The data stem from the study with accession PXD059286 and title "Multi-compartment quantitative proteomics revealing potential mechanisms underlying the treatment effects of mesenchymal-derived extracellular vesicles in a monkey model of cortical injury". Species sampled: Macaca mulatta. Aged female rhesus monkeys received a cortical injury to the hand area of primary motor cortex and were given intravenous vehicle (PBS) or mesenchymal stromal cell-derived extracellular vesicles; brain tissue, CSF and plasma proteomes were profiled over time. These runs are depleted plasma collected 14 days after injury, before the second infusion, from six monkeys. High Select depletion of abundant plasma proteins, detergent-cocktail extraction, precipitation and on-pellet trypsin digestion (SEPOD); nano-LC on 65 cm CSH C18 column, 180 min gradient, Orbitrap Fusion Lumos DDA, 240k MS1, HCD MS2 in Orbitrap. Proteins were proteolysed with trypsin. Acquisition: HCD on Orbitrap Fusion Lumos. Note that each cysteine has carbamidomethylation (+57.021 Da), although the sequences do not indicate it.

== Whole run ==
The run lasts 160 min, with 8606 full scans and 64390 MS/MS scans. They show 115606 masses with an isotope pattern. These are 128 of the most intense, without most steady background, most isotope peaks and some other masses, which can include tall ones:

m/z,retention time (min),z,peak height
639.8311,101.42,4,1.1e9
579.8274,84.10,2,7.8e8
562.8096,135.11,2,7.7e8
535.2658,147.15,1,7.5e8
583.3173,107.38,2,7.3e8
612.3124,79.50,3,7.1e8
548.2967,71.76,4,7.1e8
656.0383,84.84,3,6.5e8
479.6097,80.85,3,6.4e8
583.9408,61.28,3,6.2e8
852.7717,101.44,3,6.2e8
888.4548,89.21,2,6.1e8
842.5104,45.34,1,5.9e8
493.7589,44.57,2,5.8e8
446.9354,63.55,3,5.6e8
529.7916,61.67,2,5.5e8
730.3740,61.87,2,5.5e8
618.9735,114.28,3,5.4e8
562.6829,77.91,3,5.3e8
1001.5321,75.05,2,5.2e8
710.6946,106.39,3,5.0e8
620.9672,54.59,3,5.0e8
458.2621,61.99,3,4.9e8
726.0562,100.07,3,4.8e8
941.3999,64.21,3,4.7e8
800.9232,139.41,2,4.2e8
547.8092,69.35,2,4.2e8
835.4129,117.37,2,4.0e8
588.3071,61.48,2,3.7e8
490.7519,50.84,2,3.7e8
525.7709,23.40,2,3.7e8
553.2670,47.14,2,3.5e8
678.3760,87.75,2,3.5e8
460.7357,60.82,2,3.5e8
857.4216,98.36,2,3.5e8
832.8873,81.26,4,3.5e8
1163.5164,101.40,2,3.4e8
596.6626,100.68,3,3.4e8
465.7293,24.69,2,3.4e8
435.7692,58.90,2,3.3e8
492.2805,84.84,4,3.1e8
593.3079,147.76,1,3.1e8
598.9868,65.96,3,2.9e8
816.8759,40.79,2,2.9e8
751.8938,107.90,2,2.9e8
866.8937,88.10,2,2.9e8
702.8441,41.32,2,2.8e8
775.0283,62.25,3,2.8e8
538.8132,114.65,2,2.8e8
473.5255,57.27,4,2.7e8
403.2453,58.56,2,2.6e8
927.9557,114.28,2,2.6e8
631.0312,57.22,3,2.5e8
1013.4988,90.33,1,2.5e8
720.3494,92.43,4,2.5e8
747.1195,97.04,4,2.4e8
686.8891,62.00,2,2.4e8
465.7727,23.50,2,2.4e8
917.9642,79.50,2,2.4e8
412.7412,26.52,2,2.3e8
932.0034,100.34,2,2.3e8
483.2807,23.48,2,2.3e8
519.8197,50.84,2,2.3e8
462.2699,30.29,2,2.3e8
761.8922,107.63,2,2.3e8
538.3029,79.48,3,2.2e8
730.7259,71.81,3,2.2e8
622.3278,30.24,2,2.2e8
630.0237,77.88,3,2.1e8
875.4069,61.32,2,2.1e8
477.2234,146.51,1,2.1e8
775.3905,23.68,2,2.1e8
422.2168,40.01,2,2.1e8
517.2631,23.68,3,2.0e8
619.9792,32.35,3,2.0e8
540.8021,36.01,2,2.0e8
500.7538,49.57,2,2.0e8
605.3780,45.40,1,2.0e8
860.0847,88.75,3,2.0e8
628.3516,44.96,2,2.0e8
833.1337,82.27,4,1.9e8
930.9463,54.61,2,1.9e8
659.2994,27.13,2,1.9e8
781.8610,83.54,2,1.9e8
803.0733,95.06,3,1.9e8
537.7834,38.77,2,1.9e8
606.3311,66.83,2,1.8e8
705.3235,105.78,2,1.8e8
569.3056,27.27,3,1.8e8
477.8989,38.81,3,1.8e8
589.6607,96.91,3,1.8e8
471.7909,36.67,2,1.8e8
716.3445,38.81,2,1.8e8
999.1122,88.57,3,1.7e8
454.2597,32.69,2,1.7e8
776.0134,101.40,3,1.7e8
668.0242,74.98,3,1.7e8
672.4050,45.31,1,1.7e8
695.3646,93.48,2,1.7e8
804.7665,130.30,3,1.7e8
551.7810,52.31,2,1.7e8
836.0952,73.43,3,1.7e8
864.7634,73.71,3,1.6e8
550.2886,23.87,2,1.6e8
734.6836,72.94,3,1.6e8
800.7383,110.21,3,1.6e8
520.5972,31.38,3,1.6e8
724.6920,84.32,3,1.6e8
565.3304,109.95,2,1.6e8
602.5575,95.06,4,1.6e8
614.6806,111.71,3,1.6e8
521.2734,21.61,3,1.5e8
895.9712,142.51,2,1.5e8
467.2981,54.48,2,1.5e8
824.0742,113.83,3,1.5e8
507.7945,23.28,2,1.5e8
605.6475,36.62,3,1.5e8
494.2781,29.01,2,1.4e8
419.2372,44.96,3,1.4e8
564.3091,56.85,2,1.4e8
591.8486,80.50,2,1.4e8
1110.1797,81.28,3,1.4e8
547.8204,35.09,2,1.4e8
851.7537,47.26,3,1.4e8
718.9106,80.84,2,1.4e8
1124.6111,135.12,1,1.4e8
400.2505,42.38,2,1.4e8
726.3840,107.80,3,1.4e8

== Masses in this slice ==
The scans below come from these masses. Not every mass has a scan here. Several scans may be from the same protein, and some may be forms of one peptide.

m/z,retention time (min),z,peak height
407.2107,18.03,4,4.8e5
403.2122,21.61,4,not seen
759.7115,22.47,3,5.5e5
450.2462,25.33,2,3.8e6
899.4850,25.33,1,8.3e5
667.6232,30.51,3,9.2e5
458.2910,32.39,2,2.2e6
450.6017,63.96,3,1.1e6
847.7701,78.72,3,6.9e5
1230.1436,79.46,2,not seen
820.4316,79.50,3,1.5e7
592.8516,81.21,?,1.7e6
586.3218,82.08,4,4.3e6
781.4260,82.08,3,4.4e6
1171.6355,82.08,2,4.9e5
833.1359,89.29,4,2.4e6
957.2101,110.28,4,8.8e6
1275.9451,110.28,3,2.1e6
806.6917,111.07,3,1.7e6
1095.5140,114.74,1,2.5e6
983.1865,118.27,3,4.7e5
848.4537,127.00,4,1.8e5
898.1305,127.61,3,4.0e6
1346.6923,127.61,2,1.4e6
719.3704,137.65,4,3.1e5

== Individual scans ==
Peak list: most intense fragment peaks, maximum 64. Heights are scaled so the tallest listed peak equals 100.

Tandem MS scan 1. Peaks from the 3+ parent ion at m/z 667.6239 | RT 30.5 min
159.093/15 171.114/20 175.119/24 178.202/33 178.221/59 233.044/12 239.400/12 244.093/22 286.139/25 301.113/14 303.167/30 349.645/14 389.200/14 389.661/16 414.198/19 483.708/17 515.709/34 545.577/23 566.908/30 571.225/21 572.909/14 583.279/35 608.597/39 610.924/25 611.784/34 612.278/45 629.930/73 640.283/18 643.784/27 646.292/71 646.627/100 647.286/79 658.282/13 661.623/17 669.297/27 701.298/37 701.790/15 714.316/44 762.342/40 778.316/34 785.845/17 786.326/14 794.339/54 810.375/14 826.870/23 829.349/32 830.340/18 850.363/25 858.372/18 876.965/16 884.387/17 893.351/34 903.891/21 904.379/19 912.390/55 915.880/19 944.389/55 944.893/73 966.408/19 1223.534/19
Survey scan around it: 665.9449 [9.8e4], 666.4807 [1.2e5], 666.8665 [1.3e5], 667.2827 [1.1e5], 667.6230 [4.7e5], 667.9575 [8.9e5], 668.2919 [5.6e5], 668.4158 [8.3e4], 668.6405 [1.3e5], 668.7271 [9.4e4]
Likeliest peptide: IGDQWDKQHDMGHM[+15.9949]MR
How sure: 50%
Other possibilities: IGDQWDKQHDMGHMM[+15.9949]R (45%)
Ion assignments under the best match: 175.119: y1 | 647.286: y5 | 778.316: y6 | 389.661: y6^2+ | 893.351: y7 | 515.709: y8^2+ | 643.784: y10^2+ | 701.298: y11^2+ | 794.339: y12^2+ | 858.372: y13^2+ | 915.880: y14^2+ | 610.924: y14^3+ | 944.389: y15^2+ | 629.930: y15^3+ | 171.114: b2 | 286.139: b3 | 414.198: b4 | 1223.534: b10 | 612.278: b10^2+ | 389.200: y3-CH4SO | 583.279: y5-CH4SO | 714.316: y6-CH4SO | 829.349: y7-CH4SO | 966.408: y8-CH4SO | 483.708: y8-CH4SO^2+ | 571.225: y9-NH3^2+ | 611.784: y10-CH4SO^2+ | 669.297: y11-CH4SO^2+ | 762.342: y12-CH4SO^2+ | 912.390: y15-CH4SO^2+ | 646.292: parent-CH4SO^3+ | 661.623: parent-H2O^3+ | 301.113: internal GDQ | 159.093: imm. W | 646.627: parent-CH4SO^3+ iso1 | 944.893: y15^2+ iso1

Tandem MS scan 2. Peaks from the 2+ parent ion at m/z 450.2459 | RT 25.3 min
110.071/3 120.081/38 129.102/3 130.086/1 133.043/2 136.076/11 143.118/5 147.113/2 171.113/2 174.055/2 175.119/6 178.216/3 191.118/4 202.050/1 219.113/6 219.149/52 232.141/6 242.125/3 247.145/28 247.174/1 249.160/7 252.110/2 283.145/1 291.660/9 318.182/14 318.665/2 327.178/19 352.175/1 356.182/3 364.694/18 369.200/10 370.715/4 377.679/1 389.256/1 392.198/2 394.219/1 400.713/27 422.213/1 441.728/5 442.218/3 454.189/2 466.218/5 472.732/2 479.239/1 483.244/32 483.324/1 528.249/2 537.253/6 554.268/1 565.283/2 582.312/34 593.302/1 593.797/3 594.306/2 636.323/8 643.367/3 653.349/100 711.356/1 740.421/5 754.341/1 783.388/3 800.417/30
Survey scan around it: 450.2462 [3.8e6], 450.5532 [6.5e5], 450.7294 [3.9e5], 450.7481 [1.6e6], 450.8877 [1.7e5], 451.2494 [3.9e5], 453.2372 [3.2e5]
Likeliest peptide: VFAVNHGR
How sure: 99%
Ion assignments: 175.119: y1 | 232.141: y2 | 369.200: y3 | 483.244: y4 | 242.125: y4^2+ | 582.312: y5 | 291.660: y5^2+ | 653.349: y6 | 327.178: y6^2+ | 800.417: y7 | 400.713: y7^2+ | 247.145: b2 | 318.182: b3 | 352.175: y3-NH3 | 466.218: y4-NH3 | 565.283: y5-NH3 | 283.145: y5-NH3^2+ | 636.323: y6-NH3 | 318.665: y6-NH3^2+ | 783.388: y7-NH3 | 392.198: y7-NH3^2+ | 219.149: a2 | 143.118: internal AV-CO | 171.113: internal AV | 191.118: internal FA-CO | 219.113: internal FA | 252.110: internal NH | 422.213: internal AVNH | 110.071: imm. H | 120.081: imm. F

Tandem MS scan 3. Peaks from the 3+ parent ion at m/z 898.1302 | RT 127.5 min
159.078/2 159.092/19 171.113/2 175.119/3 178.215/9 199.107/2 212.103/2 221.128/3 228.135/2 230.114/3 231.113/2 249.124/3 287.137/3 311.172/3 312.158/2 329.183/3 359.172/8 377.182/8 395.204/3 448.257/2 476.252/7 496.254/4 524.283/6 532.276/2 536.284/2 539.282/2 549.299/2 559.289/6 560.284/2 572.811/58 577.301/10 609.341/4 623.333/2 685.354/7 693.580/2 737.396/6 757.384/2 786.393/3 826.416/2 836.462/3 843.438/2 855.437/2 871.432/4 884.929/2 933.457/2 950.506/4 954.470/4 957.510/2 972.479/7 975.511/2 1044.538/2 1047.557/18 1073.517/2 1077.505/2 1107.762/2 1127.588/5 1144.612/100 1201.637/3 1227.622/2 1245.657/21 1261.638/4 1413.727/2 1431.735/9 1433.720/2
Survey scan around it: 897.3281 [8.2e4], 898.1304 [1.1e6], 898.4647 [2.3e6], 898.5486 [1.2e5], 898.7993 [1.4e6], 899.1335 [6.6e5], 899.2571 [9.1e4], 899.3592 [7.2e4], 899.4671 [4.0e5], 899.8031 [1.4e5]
Likeliest peptide: FTQVTPTSLSAQWTPPNVQLTGYR
How sure: 99%
Ion assignments: 175.119: y1 | 395.204: y3 | 496.254: y4 | 609.341: y5 | 737.396: y6 | 836.462: y7 | 950.506: y8 | 1047.557: y9 | 524.283: y9^2+ | 1144.612: y10 | 572.811: y10^2+ | 1245.657: y11 | 623.333: y11^2+ | 1431.735: y12 | 249.124: b2 | 377.182: b3 | 476.252: b4 | 577.301: b5 | 975.511: b9 | 1261.638: b12 | 1127.588: y10-NH3 | 1413.727: y12-H2O | 231.113: b2-H2O | 359.172: b3-H2O | 559.289: b5-H2O | 757.384: b7-H2O | 957.510: b9-H2O | 1044.538: b10-H2O | 221.128: a2 | 448.257: a4 | 159.078: internal SA | 171.113: internal TP-CO | 199.107: internal TP | 212.103: internal PN | 228.135: internal QV | 230.114: internal TQ | 287.137: internal SAQ | 311.172: internal PNV | 329.183: internal TQV | 536.284: internal PPNVQ | 159.092: imm. W

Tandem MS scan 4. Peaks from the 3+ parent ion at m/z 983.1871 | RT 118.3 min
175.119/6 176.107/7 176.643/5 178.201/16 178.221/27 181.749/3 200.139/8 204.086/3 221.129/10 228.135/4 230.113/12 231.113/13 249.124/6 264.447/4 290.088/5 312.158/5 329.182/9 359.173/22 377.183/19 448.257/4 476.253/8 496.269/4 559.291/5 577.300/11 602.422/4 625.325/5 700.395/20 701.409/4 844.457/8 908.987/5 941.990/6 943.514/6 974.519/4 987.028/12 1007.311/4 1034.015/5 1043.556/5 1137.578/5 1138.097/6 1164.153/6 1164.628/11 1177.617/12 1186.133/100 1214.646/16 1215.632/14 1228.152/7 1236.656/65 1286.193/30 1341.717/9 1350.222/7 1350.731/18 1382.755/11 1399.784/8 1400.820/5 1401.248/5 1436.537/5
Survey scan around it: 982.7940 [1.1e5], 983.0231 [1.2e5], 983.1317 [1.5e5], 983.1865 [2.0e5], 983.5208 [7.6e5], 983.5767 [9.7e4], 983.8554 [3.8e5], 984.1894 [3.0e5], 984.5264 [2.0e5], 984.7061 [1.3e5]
Relative to scan 3, the neutral mass is about 255.17 Da heavier. Shared peaks include that scan's b2, b3, b4, b5 and y1. Shifted by that mass, divided by the ion's charge: that scan's y10 to 1399.784 (y12 here), y10^2+ to 700.395 (y12^2+ here).
Likeliest peptide: FTQVTPTSLSAQWTPPNVQLTGYRVR
How sure: 90%
Ion assignments: 175.119: y1 | 1399.784: y12 | 700.395: y12^2+ | 943.514: y16^2+ | 987.028: y17^2+ | 1186.133: y21^2+ | 1236.656: y22^2+ | 1286.193: y23^2+ | 1350.222: y24^2+ | 249.124: b2 | 377.183: b3 | 476.253: b4 | 577.300: b5 | 1382.755: y12-NH3 | 1177.617: y21-NH3^2+ | 1228.152: y22-NH3^2+ | 1341.717: y24-NH3^2+ | 231.113: b2-H2O | 359.173: b3-H2O | 559.291: b5-H2O | 221.129: a2 | 448.257: a4 | 200.139: internal QV-CO | 228.135: internal QV | 230.113: internal TQ | 329.182: internal TQV | 1350.731: y24^2+ iso1

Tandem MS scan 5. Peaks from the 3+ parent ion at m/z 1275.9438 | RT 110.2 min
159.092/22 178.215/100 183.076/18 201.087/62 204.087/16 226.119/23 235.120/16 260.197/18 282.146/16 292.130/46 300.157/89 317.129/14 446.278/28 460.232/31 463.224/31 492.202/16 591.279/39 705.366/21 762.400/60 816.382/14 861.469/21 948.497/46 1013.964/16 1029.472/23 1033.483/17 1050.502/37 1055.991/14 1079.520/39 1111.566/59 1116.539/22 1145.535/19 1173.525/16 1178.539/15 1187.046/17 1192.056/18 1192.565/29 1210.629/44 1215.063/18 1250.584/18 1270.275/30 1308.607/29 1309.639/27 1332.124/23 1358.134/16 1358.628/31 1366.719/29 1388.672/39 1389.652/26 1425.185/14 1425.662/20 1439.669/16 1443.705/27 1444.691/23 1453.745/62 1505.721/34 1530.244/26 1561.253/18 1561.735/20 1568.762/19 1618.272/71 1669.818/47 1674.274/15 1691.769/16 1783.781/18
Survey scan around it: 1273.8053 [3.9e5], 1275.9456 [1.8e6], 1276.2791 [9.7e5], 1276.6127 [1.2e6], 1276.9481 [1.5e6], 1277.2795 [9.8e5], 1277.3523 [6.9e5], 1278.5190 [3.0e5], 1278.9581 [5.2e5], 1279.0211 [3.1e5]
Likeliest peptide: EAVYQPQPHPQPAPYGHCVTDSGVVYSVGMQWLK
How sure: 99%
Ion assignments: 260.197: y2 | 446.278: y3 | 705.366: y5 | 762.400: y6 | 861.469: y7 | 948.497: y8 | 1111.566: y9 | 1210.629: y10 | 1366.719: y12 | 1453.745: y13 | 1568.762: y14 | 1669.818: y15 | 1033.483: y18^2+ | 1192.056: y21^2+ | 1388.672: y25^2+ | 1505.721: y27^2+ | 1618.272: y29^2+ | 201.087: b2 | 300.157: b3 | 463.224: b4 | 591.279: b5 | 816.382: b7 | 1050.502: b9 | 1443.705: b13 | 1029.472: b18^2+ | 1187.046: b21^2+ | 1308.607: b24^2+ | 1358.134: b25^2+ | 1439.669: b26^2+ | 1561.253: b29^2+ | 1783.781: b32^2+ | 183.076: b2-H2O | 282.146: b3-H2O | 1178.539: b21-NH3^2+ | 1270.275: parent-NH3^3+ | 226.119: internal QP | 235.120: internal PH | 292.130: internal YQ | 317.129: internal GMQ | 460.232: internal PQPH | 159.092: imm. W | 1192.565: y21^2+ iso1 | 1358.628: b25^2+ iso1

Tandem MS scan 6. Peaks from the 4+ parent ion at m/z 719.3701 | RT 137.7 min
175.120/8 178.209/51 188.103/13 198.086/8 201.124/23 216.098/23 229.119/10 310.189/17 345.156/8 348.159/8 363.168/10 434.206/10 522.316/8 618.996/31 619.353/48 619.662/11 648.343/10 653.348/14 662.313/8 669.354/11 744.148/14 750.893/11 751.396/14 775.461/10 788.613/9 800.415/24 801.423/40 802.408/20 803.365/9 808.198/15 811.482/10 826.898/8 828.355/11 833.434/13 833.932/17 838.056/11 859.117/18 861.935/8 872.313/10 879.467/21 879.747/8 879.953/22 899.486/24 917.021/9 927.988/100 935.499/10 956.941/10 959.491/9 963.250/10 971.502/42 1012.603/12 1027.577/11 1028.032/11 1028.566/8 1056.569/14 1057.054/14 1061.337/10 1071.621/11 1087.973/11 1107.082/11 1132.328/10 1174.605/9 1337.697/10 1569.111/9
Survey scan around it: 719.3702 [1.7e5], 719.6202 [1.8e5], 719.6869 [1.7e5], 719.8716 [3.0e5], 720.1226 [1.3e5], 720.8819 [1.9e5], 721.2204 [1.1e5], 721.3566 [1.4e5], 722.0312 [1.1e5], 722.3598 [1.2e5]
Against scan 2, the neutral mass is about 1974.97 Da heavier. The peaks in common include scan 2's y1, y6 and y7.
Likeliest peptide: NTFAEVTGLSPGVTYYFKVFAVNHGR
How sure: 99%
Ion assignments: 175.120: y1 | 653.348: y6 | 800.415: y7 | 899.486: y8 | 1027.577: y9 | 1337.697: y11 | 669.354: y11^2+ | 750.893: y12^2+ | 801.423: y13^2+ | 879.467: y15^2+ | 927.988: y16^2+ | 618.996: y16^3+ | 971.502: y17^2+ | 1028.032: y18^2+ | 1056.569: y19^2+ | 1107.082: y20^2+ | 216.098: b2 | 363.168: b3 | 434.206: b4 | 662.313: b6 | 198.086: b2-H2O | 345.156: b3-H2O | 803.365: b8-NH3 | 188.103: a2 | 201.124: internal VT | 229.119: internal EV | 348.159: internal FAE | 751.396: y12^2+ iso1

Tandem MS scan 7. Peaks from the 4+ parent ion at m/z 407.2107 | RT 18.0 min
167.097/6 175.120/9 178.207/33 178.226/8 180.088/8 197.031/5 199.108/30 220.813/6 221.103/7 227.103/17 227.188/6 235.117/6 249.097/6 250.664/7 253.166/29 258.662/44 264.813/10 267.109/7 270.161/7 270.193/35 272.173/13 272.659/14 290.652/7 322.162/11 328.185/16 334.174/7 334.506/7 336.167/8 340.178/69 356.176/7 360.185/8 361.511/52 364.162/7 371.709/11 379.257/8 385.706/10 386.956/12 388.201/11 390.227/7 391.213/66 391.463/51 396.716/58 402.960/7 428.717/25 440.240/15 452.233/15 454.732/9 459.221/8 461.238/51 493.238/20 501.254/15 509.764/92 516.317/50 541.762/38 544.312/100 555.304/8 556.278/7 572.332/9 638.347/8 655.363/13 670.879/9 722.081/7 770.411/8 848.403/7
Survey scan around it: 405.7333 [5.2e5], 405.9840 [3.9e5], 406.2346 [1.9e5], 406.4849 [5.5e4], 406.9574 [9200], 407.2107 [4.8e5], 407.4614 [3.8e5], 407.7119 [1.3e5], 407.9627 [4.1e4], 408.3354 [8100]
Likeliest peptide: IRHHPEHM[+15.9949]SGRPR
How sure: 99%
Ion assignments: 175.120: y1 | 272.173: y2 | 572.332: y5 | 360.185: y6^2+ | 428.717: y7^2+ | 493.238: y8^2+ | 541.762: y9^2+ | 361.511: y9^3+ | 270.193: b2 | 544.312: b4 | 272.659: b4^2+ | 770.411: b6 | 385.706: b6^2+ | 555.304: y5-NH3 | 655.363: y6-CH4SO | 328.185: y6-CH4SO^2+ | 396.716: y7-CH4SO^2+ | 461.238: y8-CH4SO^2+ | 509.764: y9-CH4SO^2+ | 253.166: b2-NH3 | 390.227: b3-NH3 | 379.257: a3 | 516.317: a4 | 391.213: parent-CH4SO^4+ | 402.960: parent-NH3^4+ | 364.162: internal HPE | 391.463: parent-CH4SO^4+ iso1

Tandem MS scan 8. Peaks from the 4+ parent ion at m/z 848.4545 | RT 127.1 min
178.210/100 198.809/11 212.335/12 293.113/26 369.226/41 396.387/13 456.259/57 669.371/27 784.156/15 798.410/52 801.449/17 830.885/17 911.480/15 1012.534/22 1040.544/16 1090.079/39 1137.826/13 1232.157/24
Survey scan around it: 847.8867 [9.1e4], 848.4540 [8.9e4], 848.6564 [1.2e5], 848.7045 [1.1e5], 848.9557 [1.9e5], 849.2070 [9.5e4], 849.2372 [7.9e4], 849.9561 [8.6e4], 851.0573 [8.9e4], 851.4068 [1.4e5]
Likeliest peptide: YEVSVYALKDTLTSRPAQGVVTTLENVSPPR
How sure: 90%
Ion assignments: 369.226: y3 | 456.259: y4 | 669.371: y6 | 798.410: y7 | 293.113: b2 | 1040.544: b19^2+ | 1090.079: b20^2+ | 1232.157: b23-NH3^2+

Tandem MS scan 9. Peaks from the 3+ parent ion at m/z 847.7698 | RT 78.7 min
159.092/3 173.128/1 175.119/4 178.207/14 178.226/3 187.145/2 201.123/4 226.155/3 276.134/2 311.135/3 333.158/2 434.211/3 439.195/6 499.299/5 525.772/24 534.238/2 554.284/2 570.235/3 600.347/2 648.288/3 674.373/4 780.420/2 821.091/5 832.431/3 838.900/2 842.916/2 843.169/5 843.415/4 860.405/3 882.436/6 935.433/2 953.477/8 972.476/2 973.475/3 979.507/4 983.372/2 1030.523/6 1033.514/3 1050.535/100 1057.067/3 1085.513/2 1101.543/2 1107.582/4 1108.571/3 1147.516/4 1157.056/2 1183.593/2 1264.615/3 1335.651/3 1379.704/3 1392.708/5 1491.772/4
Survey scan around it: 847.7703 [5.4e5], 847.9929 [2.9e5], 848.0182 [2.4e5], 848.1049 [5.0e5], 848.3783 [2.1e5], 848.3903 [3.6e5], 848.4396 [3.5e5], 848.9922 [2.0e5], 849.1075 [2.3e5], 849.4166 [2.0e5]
Likeliest peptide: TKTETITGFQVDAVPAN[-17.0265]GQTPVQR
How sure: 45%
Other possibilities: TKTETITGFQVDAVPANGQ[-17.0265]TPVQR (30%); anything else (25%)
Ion assignments under the best match: 175.119: y1 | 499.299: y4 | 600.347: y5 | 882.436: y8 | 953.477: y9 | 1050.535: y10 | 525.772: y10^2+ | 1335.651: y13 | 674.373: b6 | 832.431: b8 | 979.507: b9 | 1107.582: b10 | 554.284: b10^2+ | 1392.708: b13 | 1491.772: b14 | 1033.514: y10-NH3 | 276.134: internal FQ | 333.158: internal GFQ

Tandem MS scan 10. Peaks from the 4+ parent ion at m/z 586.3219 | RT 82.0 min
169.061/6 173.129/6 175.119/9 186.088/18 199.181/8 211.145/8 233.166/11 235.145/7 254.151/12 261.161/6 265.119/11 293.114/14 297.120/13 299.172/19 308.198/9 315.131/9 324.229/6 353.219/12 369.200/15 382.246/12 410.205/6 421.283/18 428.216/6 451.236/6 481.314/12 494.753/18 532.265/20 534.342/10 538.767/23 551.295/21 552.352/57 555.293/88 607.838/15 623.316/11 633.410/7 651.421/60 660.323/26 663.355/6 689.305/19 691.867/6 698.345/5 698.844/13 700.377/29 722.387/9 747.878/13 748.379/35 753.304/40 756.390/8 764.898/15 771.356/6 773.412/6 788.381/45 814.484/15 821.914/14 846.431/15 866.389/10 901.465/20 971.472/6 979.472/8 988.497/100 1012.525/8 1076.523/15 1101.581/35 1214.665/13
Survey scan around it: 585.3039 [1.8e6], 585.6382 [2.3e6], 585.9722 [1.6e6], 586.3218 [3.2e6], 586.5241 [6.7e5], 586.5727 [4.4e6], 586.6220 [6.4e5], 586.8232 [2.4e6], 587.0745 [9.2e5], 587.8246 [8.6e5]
Likeliest peptide: GLKPGVVYEGQLISIQQYGHR
How sure: 99%
Ion assignments: 175.119: y1 | 369.200: y3 | 532.265: y4 | 660.323: y5 | 788.381: y6 | 901.465: y7 | 451.236: y7^2+ | 988.497: y8 | 494.753: y8^2+ | 1101.581: y9 | 551.295: y9^2+ | 1214.665: y10 | 607.838: y10^2+ | 700.377: y12^2+ | 764.898: y13^2+ | 846.431: y14^2+ | 552.352: b6 | 651.421: b7 | 814.484: b8 | 771.356: y6-NH3 | 971.472: y8-NH3 | 663.355: y11-NH3^2+ | 691.867: y12-NH3^2+ | 756.390: y13-NH3^2+ | 534.342: b6-H2O | 633.410: b7-H2O | 186.088: internal GQ | 254.151: internal PGV | 265.119: internal YE-CO | 293.114: internal YE | 297.120: internal EGQ-H2O | 299.172: internal GQL | 315.131: internal EGQ | 353.219: internal PGVV | 382.246: internal KPGV | 428.216: internal EGQL

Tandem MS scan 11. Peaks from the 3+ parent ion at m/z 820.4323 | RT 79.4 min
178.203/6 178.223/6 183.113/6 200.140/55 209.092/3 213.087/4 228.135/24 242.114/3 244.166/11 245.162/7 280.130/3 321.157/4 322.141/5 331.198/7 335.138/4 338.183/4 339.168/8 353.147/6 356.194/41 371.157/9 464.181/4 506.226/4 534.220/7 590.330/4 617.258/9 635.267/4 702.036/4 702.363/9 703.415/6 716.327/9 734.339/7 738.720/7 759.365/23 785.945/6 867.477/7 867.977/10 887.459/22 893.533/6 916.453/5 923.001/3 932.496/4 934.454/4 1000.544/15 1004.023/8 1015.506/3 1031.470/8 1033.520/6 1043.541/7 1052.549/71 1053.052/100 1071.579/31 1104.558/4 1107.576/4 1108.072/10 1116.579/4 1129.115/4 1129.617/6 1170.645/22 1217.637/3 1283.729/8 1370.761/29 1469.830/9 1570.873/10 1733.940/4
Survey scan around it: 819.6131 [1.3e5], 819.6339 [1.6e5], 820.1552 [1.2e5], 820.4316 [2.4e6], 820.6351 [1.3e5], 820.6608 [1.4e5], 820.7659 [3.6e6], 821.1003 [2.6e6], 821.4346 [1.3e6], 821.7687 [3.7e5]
Likeliest peptide: NLQPGSEYTVSLVAIKGNQESPK
How sure: 99%
Ion assignments: 244.166: y2 | 331.198: y3 | 759.365: y7 | 887.459: y8 | 1000.544: y9 | 1071.579: y10 | 1170.645: y11 | 1283.729: y12 | 1370.761: y13 | 1469.830: y14 | 1570.873: y15 | 785.945: y15^2+ | 1733.940: y16 | 867.477: y16^2+ | 1004.023: y19^2+ | 1052.549: y20^2+ | 702.036: y20^3+ | 1116.579: y21^2+ | 228.135: b2 | 356.194: b3 | 923.001: y17-H2O^2+ | 1043.541: y20-H2O^2+ | 1107.576: y21-H2O^2+ | 1108.072: y21-NH3^2+ | 338.183: b3-H2O | 339.168: b3-NH3 | 200.140: a2 | 242.114: internal PGS | 371.157: internal PGSE | 534.220: internal PGSEY | 635.267: internal PGSEYT | 867.977: y16^2+ iso1 | 1053.052: y20^2+ iso1

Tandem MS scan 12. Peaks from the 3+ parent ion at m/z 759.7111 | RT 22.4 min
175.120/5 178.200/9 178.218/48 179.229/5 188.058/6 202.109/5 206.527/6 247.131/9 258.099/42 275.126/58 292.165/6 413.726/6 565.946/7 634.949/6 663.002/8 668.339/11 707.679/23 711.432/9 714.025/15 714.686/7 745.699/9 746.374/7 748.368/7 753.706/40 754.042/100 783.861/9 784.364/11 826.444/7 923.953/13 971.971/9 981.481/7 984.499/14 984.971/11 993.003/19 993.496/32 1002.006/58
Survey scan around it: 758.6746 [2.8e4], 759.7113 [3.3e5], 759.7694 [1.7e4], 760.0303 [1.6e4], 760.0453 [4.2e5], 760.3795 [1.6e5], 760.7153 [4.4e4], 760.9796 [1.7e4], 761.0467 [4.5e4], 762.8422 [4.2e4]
Likeliest peptide: HHPEHMSGRPREDRVPPSR
How sure: 60%
Other possibilities: anything else (40%)
Ion assignments: 175.120: y1 | 711.432: y6 | 826.444: y7 | 413.726: y7^2+ | 1002.006: y17^2+ | 668.339: y17^3+ | 714.025: y18^3+ | 275.126: b2 | 783.861: b13^2+ | 993.003: y17-H2O^2+ | 993.496: y17-NH3^2+ | 247.131: a2 | 753.706: parent-H2O^3+ | 754.042: parent-NH3^3+ | 784.364: b13^2+ iso1

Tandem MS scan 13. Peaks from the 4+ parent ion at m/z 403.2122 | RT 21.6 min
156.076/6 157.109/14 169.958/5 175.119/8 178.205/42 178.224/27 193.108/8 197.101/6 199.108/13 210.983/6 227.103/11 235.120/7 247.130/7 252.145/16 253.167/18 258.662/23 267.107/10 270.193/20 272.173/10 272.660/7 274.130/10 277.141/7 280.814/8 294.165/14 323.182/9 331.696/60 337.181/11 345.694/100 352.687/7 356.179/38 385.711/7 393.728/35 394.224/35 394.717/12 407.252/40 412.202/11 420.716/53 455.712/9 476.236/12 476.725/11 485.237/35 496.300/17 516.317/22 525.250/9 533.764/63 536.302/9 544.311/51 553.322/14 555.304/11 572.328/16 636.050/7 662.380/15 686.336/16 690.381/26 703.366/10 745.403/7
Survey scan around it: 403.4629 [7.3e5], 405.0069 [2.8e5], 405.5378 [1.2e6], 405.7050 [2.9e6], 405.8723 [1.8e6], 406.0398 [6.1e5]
Relative to scan 7, this peptide measures about 15.99 Da lighter. Shared peaks include that scan's b2, b4, b4^2+, b6^2+, y1, y2 and y5. Moved by the same mass, divided by the ion's charge: that scan's y7^2+ to 420.716, y8^2+ to 485.237, y9^2+ to 533.764, y9^3+ to 356.179.
Likeliest peptide: IRHHPEHMSGRPR
How sure: 99%
Ion assignments: 175.119: y1 | 272.173: y2 | 572.328: y5 | 703.366: y6 | 420.716: y7^2+ | 280.814: y7^3+ | 485.237: y8^2+ | 533.764: y9^2+ | 356.179: y9^3+ | 270.193: b2 | 407.252: b3 | 544.311: b4 | 272.660: b4^2+ | 385.711: b6^2+ | 157.109: y1-H2O | 555.304: y5-NH3 | 686.336: y6-NH3 | 412.202: y7-NH3^2+ | 476.236: y8-H2O^2+ | 476.725: y8-NH3^2+ | 525.250: y9-NH3^2+ | 253.167: b2-NH3 | 516.317: a4 | 199.108: internal PE-CO | 227.103: internal PE | 235.120: internal HP | 267.107: internal EH | 294.165: internal RH

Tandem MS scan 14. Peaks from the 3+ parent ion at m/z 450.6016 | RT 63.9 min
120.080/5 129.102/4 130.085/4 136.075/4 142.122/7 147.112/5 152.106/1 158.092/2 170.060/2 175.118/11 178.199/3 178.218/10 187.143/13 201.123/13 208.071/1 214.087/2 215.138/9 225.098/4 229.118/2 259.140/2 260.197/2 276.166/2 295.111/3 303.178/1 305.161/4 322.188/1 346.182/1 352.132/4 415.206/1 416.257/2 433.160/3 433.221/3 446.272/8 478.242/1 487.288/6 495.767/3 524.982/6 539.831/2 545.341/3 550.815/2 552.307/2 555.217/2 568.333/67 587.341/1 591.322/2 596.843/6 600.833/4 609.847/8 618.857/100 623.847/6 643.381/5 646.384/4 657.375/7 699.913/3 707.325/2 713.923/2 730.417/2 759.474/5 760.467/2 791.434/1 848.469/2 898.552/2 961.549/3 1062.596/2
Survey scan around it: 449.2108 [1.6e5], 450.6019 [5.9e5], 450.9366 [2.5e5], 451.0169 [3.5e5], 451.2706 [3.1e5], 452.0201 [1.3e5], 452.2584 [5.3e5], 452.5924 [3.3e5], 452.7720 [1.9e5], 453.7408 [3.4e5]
Likeliest peptide: ITGYRLTVGLTR
How sure: 99%
Ion assignments: 175.118: y1 | 276.166: y2 | 446.272: y4 | 545.341: y5 | 646.384: y6 | 759.474: y7 | 539.831: y9^2+ | 568.333: y10^2+ | 618.857: y11^2+ | 215.138: b2 | 591.322: b5 | 961.549: b9 | 158.092: y1-NH3 | 259.140: y2-NH3 | 898.552: y8-NH3 | 609.847: y11-H2O^2+ | 187.143: a2 | 201.123: internal TV | 478.242: internal TGYR | 136.075: imm. Y

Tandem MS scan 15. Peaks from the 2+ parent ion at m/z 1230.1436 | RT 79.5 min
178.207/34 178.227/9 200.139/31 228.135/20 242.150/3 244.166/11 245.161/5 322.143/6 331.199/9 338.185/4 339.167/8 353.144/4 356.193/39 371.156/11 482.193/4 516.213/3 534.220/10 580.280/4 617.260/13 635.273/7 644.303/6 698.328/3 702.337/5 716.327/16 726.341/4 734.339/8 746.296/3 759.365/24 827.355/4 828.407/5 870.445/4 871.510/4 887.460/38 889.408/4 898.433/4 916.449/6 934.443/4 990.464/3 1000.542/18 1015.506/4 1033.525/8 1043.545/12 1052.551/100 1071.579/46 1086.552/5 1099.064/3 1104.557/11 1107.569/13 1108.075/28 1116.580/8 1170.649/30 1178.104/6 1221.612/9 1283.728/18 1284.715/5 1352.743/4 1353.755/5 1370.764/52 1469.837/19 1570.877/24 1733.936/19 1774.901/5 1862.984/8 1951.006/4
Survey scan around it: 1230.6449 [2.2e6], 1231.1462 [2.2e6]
Same neutral mass as scan 11, at another charge and at about the same time. Shared peaks include that scan's y11, y12, y13, y14, y15, y16, y20^2+ and y21^2+.
Likeliest peptide: NLQPGSEYTVSLVAIKGNQESPK
How sure: 99%
Ion assignments: 244.166: y2 | 331.199: y3 | 702.337: y6 | 759.365: y7 | 887.460: y8 | 1000.542: y9 | 1071.579: y10 | 1170.649: y11 | 1283.728: y12 | 1370.764: y13 | 1469.837: y14 | 1570.877: y15 | 1733.936: y16 | 1862.984: y17 | 1052.551: y20^2+ | 1116.580: y21^2+ | 228.135: b2 | 356.193: b3 | 726.341: b7 | 889.408: b8 | 990.464: b9 | 1352.743: y13-H2O | 1043.545: y20-H2O^2+ | 1107.569: y21-H2O^2+ | 1108.075: y21-NH3^2+ | 338.185: b3-H2O | 339.167: b3-NH3 | 580.280: b6-NH3 | 200.139: a2 | 242.150: internal LQ | 371.156: internal PGSE | 534.220: internal PGSEY | 1353.755: y13-H2O iso1

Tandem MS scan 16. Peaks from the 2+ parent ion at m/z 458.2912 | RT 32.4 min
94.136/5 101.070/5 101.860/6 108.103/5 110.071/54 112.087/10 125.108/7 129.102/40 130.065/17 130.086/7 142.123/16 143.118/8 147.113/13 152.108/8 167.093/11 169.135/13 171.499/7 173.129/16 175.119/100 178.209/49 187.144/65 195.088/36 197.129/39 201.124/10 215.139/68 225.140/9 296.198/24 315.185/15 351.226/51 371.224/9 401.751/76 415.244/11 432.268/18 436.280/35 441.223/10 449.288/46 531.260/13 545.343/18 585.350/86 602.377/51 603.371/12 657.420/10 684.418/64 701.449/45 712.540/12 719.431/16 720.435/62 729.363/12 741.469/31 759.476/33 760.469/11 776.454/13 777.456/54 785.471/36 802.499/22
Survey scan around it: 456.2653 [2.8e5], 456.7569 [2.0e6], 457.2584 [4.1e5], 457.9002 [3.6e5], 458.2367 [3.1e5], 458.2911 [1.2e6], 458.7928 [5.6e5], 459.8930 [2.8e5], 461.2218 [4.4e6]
Likeliest peptide: LTVGLTRR
How sure: 99%
Ion assignments: 175.119: y1 | 432.268: y3 | 545.343: y4 | 602.377: y5 | 701.449: y6 | 351.226: y6^2+ | 802.499: y7 | 401.751: y7^2+ | 215.139: b2 | 371.224: b4 | 585.350: b6 | 741.469: b7 | 415.244: y3-NH3 | 684.418: y6-NH3 | 785.471: y7-NH3 | 197.129: b2-H2O | 296.198: b3-H2O | 187.144: a2 | 449.288: parent-H2O^2+ | 173.129: internal TV-CO | 201.124: internal TV | 112.087: imm. R-NH3

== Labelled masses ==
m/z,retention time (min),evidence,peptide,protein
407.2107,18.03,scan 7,IRHHPEHM[+15.9949]SGRPR,FN1
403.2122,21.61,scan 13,IRHHPEHMSGRPR,FN1
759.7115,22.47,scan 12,HHPEHMSGRPREDRVPPSR (uncertain),"FN1, if the peptide is right"
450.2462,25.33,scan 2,VFAVNHGR,FN1
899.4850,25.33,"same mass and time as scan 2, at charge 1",VFAVNHGR,FN1
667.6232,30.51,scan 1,IGDQWDKQHDMGHM[+15.9949]MR (site uncertain),FN1
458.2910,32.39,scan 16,LTVGLTRR,FN1
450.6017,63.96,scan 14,ITGYRLTVGLTR,FN1
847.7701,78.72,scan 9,TKTETITGFQVDAVPAN[-17.0265]GQTPVQR (only a guess),"FN1, if the peptide is right"
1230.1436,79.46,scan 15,NLQPGSEYTVSLVAIKGNQESPK,FN1
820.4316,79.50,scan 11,NLQPGSEYTVSLVAIKGNQESPK,FN1
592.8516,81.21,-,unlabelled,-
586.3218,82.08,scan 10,GLKPGVVYEGQLISIQQYGHR,FN1
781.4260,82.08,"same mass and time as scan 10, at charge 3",GLKPGVVYEGQLISIQQYGHR,FN1
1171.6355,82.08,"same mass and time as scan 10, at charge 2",GLKPGVVYEGQLISIQQYGHR,FN1
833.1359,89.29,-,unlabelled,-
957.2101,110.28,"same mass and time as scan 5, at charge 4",EAVYQPQPHPQPAPYGHCVTDSGVVYSVGMQWLK,FN1
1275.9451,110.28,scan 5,EAVYQPQPHPQPAPYGHCVTDSGVVYSVGMQWLK,FN1
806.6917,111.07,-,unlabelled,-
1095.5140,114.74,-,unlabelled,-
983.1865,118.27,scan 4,FTQVTPTSLSAQWTPPNVQLTGYRVR,FN1
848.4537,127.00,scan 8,YEVSVYALKDTLTSRPAQGVVTTLENVSPPR,FN1
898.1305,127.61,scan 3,FTQVTPTSLSAQWTPPNVQLTGYR,FN1
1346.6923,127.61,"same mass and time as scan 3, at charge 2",FTQVTPTSLSAQWTPPNVQLTGYR,FN1
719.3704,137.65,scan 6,NTFAEVTGLSPGVTYYFKVFAVNHGR,FN1

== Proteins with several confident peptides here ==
- Scans 1, 2, 3, 4, 5, 6, 7, 8, 10, 11, 13, 14, 15 and 16: 12 peptides of Fibronectin (FN1, G7N8U7). These scans cover residues 291-324, 480-495, 670-690, 959-984, 1024-1036, 1055-1077, 1481-1493, 1821-1846 and 1879-1909 of its 2477 residues. Scans 9 and 12 may belong here too.